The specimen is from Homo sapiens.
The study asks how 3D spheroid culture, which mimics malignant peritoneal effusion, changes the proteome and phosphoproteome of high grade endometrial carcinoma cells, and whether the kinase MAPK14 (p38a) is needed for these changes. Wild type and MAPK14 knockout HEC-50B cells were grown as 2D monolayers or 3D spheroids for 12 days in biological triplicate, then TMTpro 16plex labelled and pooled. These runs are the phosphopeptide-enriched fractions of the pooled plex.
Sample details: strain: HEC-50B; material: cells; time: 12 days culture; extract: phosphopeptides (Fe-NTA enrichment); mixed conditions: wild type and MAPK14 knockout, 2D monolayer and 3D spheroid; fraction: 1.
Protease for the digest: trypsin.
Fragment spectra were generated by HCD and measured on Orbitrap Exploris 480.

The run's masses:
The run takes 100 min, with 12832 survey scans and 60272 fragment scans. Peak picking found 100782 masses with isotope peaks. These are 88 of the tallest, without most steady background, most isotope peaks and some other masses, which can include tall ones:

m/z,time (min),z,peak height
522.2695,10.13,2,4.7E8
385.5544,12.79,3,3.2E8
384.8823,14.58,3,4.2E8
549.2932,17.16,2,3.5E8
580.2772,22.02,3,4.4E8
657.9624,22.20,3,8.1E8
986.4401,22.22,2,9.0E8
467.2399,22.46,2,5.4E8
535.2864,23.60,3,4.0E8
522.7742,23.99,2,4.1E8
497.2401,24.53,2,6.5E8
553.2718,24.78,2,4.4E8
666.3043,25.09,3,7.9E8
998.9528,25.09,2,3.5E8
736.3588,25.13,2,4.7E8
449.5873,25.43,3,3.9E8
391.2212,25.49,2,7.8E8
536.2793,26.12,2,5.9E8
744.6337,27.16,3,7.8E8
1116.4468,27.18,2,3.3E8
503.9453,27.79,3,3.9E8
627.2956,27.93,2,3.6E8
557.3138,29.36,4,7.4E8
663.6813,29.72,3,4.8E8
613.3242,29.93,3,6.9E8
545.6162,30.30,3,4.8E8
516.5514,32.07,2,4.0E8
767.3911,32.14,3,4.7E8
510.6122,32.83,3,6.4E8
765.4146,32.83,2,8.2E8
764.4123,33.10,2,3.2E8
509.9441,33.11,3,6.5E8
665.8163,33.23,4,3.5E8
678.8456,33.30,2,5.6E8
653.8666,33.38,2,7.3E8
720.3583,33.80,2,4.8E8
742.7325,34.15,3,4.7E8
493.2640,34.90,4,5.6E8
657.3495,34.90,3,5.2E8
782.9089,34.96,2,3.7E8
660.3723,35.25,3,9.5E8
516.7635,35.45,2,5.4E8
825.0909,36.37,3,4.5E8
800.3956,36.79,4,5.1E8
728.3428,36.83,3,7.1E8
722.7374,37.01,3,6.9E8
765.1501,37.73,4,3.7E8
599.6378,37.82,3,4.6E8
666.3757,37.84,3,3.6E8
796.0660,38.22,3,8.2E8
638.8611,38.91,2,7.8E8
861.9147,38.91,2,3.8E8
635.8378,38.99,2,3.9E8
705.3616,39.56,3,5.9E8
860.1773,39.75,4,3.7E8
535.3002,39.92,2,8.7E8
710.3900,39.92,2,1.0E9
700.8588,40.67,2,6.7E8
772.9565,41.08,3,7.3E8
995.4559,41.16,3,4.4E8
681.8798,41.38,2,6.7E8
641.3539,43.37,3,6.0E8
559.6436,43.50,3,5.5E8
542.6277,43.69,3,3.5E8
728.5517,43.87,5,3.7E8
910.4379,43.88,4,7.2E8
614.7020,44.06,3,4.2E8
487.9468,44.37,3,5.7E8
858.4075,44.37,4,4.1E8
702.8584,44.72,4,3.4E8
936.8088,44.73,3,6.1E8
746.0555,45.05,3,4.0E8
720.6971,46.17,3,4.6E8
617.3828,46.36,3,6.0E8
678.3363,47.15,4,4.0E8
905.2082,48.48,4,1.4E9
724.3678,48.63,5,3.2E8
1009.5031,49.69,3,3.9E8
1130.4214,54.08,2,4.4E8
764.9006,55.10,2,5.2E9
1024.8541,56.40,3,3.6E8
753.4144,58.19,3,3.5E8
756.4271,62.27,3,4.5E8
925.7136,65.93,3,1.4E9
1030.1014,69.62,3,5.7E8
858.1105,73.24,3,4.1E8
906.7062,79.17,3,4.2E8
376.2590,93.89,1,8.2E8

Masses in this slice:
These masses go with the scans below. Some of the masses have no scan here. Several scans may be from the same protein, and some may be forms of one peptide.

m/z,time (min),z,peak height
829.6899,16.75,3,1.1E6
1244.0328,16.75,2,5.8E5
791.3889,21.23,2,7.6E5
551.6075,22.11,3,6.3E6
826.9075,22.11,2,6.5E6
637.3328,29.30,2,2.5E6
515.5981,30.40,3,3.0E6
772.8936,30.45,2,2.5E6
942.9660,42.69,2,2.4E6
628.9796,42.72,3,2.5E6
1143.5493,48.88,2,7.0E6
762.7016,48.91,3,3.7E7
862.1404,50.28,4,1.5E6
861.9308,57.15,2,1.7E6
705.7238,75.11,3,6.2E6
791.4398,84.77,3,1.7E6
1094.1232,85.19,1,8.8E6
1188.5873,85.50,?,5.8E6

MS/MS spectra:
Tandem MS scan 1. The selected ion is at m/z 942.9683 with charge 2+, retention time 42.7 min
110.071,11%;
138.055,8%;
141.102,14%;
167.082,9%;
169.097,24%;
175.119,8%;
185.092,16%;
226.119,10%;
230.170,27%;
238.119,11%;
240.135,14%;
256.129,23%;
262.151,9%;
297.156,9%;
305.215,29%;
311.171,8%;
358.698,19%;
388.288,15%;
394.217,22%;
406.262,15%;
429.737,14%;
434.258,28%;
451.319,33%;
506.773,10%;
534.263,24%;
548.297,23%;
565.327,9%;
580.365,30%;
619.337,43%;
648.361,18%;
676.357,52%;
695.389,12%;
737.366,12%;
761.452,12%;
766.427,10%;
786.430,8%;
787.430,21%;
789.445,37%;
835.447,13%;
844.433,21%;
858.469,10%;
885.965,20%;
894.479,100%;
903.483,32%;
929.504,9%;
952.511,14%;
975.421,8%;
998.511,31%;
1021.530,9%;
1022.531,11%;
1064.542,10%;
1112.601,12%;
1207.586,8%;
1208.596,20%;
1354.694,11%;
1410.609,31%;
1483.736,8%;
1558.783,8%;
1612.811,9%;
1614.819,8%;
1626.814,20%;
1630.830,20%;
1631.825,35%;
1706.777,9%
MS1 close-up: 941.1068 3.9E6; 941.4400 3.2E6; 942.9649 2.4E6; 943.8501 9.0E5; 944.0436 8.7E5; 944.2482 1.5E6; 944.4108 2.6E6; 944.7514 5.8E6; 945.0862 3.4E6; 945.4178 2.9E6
Peak annotations: 451.319 y1, 580.365 y2, 695.389 y3, 766.427 y4, 434.258 b1, 548.297 b2, 676.357 b3, 789.445 b4, 952.511 b5, 835.447 y5-H3PO4, 998.511 y6-H3PO4, 1021.530 b6-H3PO4, 1207.586 b8-H3PO4, 406.262 a1, 648.361 a3, 761.452 a4, 305.215 cleaved tag, 1022.531 b6-H3PO4+i
Match: (tmtpro)-ENQIYS(ph)ADEK(tmtpro)
P(correct): 0.99
Protein: NKAP-like protein (NKAPL, Q5M9Q1) (or a close relative)

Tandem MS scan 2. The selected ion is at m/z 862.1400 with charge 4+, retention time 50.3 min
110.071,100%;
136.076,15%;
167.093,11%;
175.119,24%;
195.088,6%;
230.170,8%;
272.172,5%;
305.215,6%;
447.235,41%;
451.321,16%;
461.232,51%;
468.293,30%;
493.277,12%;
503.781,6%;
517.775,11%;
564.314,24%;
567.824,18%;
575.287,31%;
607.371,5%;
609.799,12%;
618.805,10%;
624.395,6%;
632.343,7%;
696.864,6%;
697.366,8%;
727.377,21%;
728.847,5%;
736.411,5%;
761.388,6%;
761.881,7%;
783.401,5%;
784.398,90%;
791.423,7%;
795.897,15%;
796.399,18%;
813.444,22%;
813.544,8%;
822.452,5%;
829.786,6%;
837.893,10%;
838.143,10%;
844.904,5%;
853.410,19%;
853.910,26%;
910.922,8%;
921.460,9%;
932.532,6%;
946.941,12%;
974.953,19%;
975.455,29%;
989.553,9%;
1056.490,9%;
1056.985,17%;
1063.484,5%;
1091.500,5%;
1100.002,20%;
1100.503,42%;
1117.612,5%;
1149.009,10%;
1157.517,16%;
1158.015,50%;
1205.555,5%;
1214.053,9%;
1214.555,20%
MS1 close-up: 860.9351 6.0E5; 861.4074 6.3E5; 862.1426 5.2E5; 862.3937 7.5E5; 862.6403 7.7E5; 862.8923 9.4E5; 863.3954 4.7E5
Peak annotations: 175.119 y1, 468.293 y4, 624.395 y5, 567.824 y11²⁺, 632.343 y12²⁺, 696.864 y13²⁺, 761.388 y14²⁺, 493.277 b2, 564.314 b3, 727.377 b4, 784.398 b5, 921.460 b6, 461.232 b6²⁺, 517.775 b7²⁺, 575.287 b8²⁺, 618.805 b9²⁺, 728.847 b11²⁺, 607.371 y5-NH3, 736.411 y6-NH3, 932.532 y8-NH3, 989.553 y9-NH3, 1117.612 y11-NH3, 795.897 y15-H3PO4²⁺, 853.410 y16-H3PO4²⁺, 910.922 y17-H3PO4²⁺, 974.953 y19-H3PO4²⁺, 1056.490 y20-H3PO4²⁺, 1100.002 y21-H3PO4²⁺, 1157.517 y22-H3PO4²⁺, 1214.053 y23-H3PO4²⁺, 609.799 b9-H2O²⁺, 167.093 int GH-CO, 195.088 int GH, 110.071 H immonium, 136.076 Y immonium, 305.215 cleaved tag, 697.366 y13²⁺+i, 796.399 y15-H3PO4²⁺+i, 853.910 y16-H3PO4²⁺+i, 975.455 y19-H3PO4²⁺+i, 1056.985 y20-H3PO4²⁺+i, 1100.503 y21-H3PO4²⁺+i, 1214.555 y23-H3PO4²⁺+i
Match: (tmtpro)-GMAYGHIDSYGADDS(ph)EEEGAGPVERPPVR
P(correct): 0.99
Protein: E3 ubiquitin-protein ligase Praja-1 (PJA1, Q8NG27)

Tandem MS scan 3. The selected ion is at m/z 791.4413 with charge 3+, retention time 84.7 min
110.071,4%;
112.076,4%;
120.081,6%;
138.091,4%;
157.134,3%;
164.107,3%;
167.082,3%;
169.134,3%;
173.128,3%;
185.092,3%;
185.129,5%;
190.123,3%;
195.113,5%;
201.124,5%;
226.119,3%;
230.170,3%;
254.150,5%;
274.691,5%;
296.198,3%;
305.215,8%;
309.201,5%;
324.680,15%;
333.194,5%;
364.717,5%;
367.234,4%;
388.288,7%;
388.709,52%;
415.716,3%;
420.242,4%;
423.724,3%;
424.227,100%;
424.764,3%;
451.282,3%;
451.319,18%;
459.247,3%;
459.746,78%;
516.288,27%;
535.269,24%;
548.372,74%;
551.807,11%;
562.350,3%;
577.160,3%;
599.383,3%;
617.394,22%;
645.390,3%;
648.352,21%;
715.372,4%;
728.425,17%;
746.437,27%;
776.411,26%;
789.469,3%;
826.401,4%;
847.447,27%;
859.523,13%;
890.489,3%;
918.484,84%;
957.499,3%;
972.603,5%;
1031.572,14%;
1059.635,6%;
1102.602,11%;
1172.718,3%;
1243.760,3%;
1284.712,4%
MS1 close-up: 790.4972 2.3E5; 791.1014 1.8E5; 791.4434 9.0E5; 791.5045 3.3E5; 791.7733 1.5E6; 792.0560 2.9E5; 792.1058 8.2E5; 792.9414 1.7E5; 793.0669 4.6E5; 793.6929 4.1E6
Peak annotations: 451.319 y1, 548.372 y2, 274.691 y2²⁺, 715.372 y3, 957.499 y5, 420.242 b1, 535.269 b2, 648.352 b3, 776.411 b4, 847.447 b5, 918.484 b6, 1031.572 b7, 1102.602 b8, 617.394 y3-H3PO4, 309.201 y3-H3PO4²⁺, 746.437 y4-H3PO4, 826.401 y4-H2O, 859.523 y5-H3PO4, 972.603 y6-H3PO4, 1059.635 y7-H3PO4, 1172.718 y8-H3PO4, 1243.760 y9-H3PO4, 1284.712 b10-H2O, 890.489 a6, 157.134 int AI-CO, 173.128 int LS-CO, 185.129 int AI, 201.124 int LS, 305.215 cleaved tag
Match: (tmtpro)-DDLQAAIALSLLES(ph)PK(tmtpro)
P(correct): 0.99
Protein: Ubiquitin carboxyl-terminal hydrolase 28 (USP28, Q96RU2)

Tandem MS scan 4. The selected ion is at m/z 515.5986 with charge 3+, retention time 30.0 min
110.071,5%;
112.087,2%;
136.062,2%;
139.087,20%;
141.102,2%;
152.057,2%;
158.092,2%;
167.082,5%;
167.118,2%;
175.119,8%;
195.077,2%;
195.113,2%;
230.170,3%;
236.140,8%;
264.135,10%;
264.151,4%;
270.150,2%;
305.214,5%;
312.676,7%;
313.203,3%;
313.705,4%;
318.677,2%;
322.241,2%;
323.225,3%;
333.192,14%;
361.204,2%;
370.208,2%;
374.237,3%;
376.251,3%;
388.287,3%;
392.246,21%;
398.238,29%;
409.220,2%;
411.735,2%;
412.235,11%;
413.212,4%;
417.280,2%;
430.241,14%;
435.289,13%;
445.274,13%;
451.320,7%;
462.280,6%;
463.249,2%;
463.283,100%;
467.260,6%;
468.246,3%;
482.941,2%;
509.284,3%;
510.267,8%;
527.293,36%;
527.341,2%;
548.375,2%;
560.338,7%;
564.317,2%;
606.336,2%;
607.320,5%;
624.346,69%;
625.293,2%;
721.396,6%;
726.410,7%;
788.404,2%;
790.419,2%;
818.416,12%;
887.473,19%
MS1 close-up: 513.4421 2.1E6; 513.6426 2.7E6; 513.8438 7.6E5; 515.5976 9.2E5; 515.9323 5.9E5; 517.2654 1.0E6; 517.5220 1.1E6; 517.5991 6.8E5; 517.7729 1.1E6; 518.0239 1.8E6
Peak annotations: 175.119 y1, 333.192 y3, 430.241 y4, 527.293 y5, 264.151 y5²⁺, 624.346 y6, 312.676 y6²⁺, 721.396 y7, 361.204 y7²⁺, 392.246 b1, 463.283 b2, 560.338 b3, 158.092 y1-NH3, 412.235 y4-H2O, 413.212 y4-NH3, 509.284 y5-H2O, 510.267 y5-NH3, 606.336 y6-H2O, 607.320 y6-NH3, 790.419 y8-H3PO4, 887.473 y9-H3PO4, 445.274 b2-H2O, 726.410 b5-H3PO4, 435.289 a2, 482.941 precursor-H3PO4³⁺, 167.118 int PP-CO, 195.113 int PP, 112.087 R-NH3 immonium, 305.214 cleaved tag
Match: (tmtpro)-SAPPS(ph)PPPPGTR
P(correct): 0.99
Protein: G-protein-signaling modulator 3 (GPSM3, Q9Y4H4)

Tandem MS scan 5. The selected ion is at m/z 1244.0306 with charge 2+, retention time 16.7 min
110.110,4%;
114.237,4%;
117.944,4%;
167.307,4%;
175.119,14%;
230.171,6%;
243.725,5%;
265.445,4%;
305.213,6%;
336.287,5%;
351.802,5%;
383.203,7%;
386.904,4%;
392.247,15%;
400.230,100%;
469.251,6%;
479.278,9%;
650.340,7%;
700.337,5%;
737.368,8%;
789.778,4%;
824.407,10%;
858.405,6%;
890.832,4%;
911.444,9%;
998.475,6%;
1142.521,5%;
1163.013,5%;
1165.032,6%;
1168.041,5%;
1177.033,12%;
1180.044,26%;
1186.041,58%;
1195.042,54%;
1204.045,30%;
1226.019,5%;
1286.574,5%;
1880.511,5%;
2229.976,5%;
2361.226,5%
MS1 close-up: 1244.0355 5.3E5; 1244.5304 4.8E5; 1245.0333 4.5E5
Peak annotations: 175.119 y1, 400.230 y4, 392.247 b1, 479.278 b2, 650.340 b4, 737.368 b5, 824.407 b6, 911.444 b7, 998.475 b8, 1142.521 b10, 1286.574 b12, 383.203 y4-NH3, 469.251 y5-H3PO4, 700.337 y8-H3PO4, 858.405 y10-H3PO4, 1195.042 precursor-H3PO4²⁺, 305.213 cleaved tag
Match: (tmtpro)-SSGNSSSSGSGSGSTSAGSSS(ph)PGAR
P(correct): 0.95
Protein: Aspartyl/asparaginyl beta-hydroxylase (ASPH, Q12797)

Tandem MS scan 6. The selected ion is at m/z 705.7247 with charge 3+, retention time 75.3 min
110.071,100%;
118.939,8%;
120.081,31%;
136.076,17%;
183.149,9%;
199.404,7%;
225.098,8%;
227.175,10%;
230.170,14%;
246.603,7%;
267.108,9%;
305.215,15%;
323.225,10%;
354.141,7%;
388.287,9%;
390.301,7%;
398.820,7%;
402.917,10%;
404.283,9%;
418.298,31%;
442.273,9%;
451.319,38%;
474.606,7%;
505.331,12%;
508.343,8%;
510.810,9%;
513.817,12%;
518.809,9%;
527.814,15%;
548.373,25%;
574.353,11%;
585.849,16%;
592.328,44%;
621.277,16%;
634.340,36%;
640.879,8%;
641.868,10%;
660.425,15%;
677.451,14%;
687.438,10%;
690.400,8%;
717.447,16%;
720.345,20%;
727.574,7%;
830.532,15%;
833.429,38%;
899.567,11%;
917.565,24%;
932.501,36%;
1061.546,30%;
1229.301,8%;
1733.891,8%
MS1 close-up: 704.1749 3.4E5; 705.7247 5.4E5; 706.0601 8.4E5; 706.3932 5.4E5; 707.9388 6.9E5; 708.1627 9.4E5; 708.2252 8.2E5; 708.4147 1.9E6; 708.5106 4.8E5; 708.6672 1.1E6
Peak annotations: 621.277 y6, 720.345 y7, 833.429 y8, 932.501 y9, 1061.546 y10, 418.298 b1, 660.425 b3, 717.447 b4, 830.532 b5, 917.565 b6, 527.814 b7²⁺, 641.868 b9²⁺, 518.809 b7-H2O²⁺, 390.301 a1, 225.098 int SH, 267.108 int HE, 354.141 int SHE, 110.071 H immonium, 305.215 cleaved tag
Match: (tmtpro)-LIEGLSHEVIVSAAC(cam)GR
P(correct): 0.99
Protein: Protein RCC2 (RCC2, Q9P258)

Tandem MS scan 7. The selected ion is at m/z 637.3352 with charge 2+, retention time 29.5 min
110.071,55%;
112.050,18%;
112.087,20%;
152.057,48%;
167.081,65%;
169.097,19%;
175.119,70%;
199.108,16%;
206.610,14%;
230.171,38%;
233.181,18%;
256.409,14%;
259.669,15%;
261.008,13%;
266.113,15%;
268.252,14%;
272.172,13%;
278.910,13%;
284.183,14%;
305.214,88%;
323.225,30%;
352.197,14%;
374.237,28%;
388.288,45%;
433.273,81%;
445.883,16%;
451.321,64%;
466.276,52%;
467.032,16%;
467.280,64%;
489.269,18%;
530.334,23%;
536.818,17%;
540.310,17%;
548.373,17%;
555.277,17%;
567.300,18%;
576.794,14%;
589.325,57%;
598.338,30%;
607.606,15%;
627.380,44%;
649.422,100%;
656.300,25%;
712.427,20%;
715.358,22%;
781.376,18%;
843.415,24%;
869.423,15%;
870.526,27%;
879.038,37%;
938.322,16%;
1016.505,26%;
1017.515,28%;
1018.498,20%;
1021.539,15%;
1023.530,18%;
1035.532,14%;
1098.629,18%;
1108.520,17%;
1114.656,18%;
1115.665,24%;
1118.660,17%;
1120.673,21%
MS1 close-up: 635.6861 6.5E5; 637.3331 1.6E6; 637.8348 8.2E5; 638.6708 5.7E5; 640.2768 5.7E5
Peak annotations: 175.119 y1, 272.172 y2, 466.276 y4, 433.273 b1, 627.380 b3, 352.197 y3-NH3, 112.087 R-NH3 immonium, 305.214 cleaved tag
Match: (tmtpro)-QPPT(ph)PPPR
P(correct): 0.99
Protein: Rho guanine nucleotide exchange factor 17 (ARHGEF17, Q96PE2)

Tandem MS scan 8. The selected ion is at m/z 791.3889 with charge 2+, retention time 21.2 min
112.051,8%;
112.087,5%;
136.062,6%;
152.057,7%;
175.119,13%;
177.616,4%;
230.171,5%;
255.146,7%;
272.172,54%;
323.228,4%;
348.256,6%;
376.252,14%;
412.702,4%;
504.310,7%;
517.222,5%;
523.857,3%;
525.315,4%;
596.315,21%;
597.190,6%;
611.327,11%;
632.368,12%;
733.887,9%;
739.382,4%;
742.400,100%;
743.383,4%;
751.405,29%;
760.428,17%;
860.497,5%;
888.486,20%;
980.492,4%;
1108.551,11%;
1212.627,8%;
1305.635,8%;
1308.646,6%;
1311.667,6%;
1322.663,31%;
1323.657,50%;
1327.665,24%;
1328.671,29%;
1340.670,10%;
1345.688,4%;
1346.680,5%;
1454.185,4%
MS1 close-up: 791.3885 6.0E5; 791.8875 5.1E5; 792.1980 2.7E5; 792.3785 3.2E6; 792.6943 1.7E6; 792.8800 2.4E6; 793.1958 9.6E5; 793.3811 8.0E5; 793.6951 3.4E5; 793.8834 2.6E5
Peak annotations: 175.119 y1, 272.172 y2, 376.252 b1, 504.310 b2, 632.368 b3, 760.428 b4, 888.486 b5, 255.146 y2-NH3, 596.315 y6-H3PO4, 980.492 y9-H3PO4, 1108.551 y10-H3PO4, 1212.627 b9-H3PO4, 348.256 a1, 860.497 a5, 742.400 precursor-H3PO4²⁺, 112.087 R-NH3 immonium
Match: (tmtpro)-AQQQQPSAS(ph)PR
P(correct): 0.95
Alternatives: (tmtpro)-AQQQQPS(ph)ASPR - 0.05
The fragments leave the site open.
Protein: Protein polybromo-1 (PBRM1, Q86U86)

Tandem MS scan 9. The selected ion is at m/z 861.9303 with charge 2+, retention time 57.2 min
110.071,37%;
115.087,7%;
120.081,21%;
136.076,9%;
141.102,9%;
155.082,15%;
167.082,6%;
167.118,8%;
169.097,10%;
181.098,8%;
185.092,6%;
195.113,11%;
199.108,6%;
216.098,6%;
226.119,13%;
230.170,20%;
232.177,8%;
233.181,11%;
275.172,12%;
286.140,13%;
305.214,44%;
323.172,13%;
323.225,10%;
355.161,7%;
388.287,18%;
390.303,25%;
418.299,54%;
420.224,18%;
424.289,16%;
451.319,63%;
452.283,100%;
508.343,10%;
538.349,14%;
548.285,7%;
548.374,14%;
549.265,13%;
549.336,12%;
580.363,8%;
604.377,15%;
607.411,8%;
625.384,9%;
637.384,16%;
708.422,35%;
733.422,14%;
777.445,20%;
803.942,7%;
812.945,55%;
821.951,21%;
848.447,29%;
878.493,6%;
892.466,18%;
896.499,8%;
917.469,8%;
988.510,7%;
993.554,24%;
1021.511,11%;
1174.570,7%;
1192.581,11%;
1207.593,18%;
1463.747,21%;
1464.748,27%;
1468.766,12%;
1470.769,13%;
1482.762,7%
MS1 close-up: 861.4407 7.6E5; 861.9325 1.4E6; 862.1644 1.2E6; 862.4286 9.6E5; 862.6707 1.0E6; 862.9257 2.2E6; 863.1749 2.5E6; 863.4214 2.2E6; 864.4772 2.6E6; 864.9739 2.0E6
Peak annotations: 451.319 y1, 580.363 y2, 637.384 y3, 708.422 y4, 418.299 b1, 604.377 b2, 733.422 b3, 848.447 b4, 777.445 y5-H3PO4, 892.466 y6-H3PO4, 1021.511 y7-H3PO4, 1207.593 y8-H3PO4, 917.469 b5-H3PO4, 988.510 b6-H3PO4, 1174.570 b8-H3PO4, 390.303 a1, 812.945 precursor-H3PO4²⁺, 305.214 cleaved tag
Match: (tmtpro)-LWEDS(ph)AGEK(tmtpro)
P(correct): 0.99
Protein: Protein polybromo-1 (PBRM1, Q86U86)

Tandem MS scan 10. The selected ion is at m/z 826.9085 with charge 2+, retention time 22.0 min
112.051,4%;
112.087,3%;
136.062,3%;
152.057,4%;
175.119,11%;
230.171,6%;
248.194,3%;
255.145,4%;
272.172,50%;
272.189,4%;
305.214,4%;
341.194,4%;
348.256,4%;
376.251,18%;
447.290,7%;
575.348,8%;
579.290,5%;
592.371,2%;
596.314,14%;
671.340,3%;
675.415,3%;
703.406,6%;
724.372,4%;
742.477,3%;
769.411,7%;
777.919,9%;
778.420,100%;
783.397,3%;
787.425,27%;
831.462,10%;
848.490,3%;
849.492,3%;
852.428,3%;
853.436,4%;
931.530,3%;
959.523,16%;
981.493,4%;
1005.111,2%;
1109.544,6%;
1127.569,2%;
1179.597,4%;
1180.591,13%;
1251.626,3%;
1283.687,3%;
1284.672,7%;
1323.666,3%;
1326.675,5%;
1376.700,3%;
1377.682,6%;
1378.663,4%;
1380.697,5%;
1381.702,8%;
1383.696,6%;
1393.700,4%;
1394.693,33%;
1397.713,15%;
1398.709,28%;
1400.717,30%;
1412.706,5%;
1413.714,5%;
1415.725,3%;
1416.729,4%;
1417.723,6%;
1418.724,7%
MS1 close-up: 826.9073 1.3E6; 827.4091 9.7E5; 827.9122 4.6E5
Compared with scan 8, the neutral mass is about 71.04 Da heavier. Recurring here: that scan's b1, y1 and y2. Moved by the same mass: scan 8's b2 to 575.348 (b3 here), b3 to 703.406 (b4 here), b4 to 831.462 (b5 here), b5 to 959.523 (b6 here).
Peak annotations: 175.119 y1, 272.172 y2, 376.251 b1, 447.290 b2, 575.348 b3, 703.406 b4, 831.462 b5, 959.523 b6, 255.145 y2-NH3, 341.194 y3-H3PO4, 596.314 y6-H3PO4, 724.372 y7-H3PO4, 852.428 y8-H3PO4, 1179.597 y11-H3PO4, 348.256 a1, 675.415 a4, 931.530 a6, 777.919 precursor-H3PO4²⁺, 112.087 R-NH3 immonium, 305.214 cleaved tag
Match: (tmtpro)-AAQQQQPSAS(ph)PR
P(correct): 0.95
Protein: Protein polybromo-1 (PBRM1, Q86U86)

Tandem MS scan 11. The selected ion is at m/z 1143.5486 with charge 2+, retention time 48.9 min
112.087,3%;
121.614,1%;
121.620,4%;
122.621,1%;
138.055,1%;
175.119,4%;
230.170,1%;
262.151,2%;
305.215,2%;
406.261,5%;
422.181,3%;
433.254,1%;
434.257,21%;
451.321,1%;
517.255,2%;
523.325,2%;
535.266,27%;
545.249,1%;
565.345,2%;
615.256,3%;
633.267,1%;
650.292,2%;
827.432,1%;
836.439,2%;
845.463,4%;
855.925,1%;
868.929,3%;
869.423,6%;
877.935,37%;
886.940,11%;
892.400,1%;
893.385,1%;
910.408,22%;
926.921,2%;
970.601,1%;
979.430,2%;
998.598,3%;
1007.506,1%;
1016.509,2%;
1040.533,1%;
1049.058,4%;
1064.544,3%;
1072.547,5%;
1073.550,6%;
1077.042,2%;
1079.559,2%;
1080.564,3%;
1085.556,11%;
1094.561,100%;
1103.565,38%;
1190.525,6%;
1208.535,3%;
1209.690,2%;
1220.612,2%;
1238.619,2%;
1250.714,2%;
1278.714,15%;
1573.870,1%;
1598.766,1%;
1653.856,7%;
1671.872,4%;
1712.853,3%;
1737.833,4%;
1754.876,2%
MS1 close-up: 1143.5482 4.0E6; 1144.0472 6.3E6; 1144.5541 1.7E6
Peak annotations: 175.119 y1, 262.151 y2, 422.181 y3, 535.266 y4, 650.292 y5, 910.408 y7, 926.921 y15²⁺, 434.257 b1, 998.598 b6, 1209.690 b8, 517.255 y4-H2O, 633.267 y5-NH3, 892.400 y7-H2O, 893.385 y7-NH3, 979.430 y8-H3PO4, 1190.525 y10-H3PO4, 1754.876 y15-H3PO4, 877.935 y15-H3PO4²⁺, 1278.714 b9-H3PO4, 1653.856 b12-H3PO4, 827.432 b12-H3PO4²⁺, 1007.506 b15-H3PO4²⁺, 406.261 a1, 970.601 a6, 1094.561 precursor-H3PO4²⁺, 565.345 int PPTIR, 112.087 R-NH3 immonium, 305.215 cleaved tag
Match: (tmtpro)-EPPTIRPNS(ph)PYDLC(cam)SR
P(correct): 0.99
Protein: Ubiquitin carboxyl-terminal hydrolase 28 (USP28, Q96RU2)

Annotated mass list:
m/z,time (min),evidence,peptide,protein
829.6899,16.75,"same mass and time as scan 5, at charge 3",(tmtpro)-SSGNSSSSGSGSGSTSAGSSS(ph)PGAR,ASPH
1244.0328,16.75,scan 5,(tmtpro)-SSGNSSSSGSGSGSTSAGSSS(ph)PGAR,ASPH
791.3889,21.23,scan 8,(tmtpro)-AQQQQPSAS(ph)PR (site uncertain),PBRM1
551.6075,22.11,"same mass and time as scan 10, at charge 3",(tmtpro)-AAQQQQPSAS(ph)PR,PBRM1
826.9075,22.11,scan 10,(tmtpro)-AAQQQQPSAS(ph)PR,PBRM1
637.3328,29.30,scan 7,(tmtpro)-QPPT(ph)PPPR,ARHGEF17
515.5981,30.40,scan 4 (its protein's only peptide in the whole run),(tmtpro)-SAPPS(ph)PPPPGTR,GPSM3 (rests on one peptide)
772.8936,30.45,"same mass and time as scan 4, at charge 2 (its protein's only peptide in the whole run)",(tmtpro)-SAPPS(ph)PPPPGTR,GPSM3 (rests on one peptide)
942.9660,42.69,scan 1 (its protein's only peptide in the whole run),(tmtpro)-ENQIYS(ph)ADEK(tmtpro),NKAPL (or a close relative) (rests on one peptide)
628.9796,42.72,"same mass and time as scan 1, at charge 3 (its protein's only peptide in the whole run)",(tmtpro)-ENQIYS(ph)ADEK(tmtpro),NKAPL (or a close relative) (rests on one peptide)
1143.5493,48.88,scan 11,(tmtpro)-EPPTIRPNS(ph)PYDLC(cam)SR,USP28
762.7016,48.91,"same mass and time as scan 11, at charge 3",(tmtpro)-EPPTIRPNS(ph)PYDLC(cam)SR,USP28
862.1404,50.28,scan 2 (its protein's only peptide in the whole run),(tmtpro)-GMAYGHIDSYGADDS(ph)EEEGAGPVERPPVR,PJA1 (rests on one peptide)
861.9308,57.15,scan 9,(tmtpro)-LWEDS(ph)AGEK(tmtpro),PBRM1
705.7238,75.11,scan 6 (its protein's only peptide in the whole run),(tmtpro)-LIEGLSHEVIVSAAC(cam)GR,RCC2 (rests on one peptide)
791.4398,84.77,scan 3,(tmtpro)-DDLQAAIALSLLES(ph)PK(tmtpro),USP28
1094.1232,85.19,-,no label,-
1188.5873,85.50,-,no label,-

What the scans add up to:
- Scans 3 and 11: 2 peptides of Ubiquitin carboxyl-terminal hydrolase 28 (USP28, Q96RU2). These scans cover residues 100-115 and 1045-1060 of its 1077 residues.
- Scans 8, 9 and 10: 3 peptides of Protein polybromo-1 (PBRM1, Q86U86). These scans cover residues 983-991 and 1444-1455 of its 1689 residues.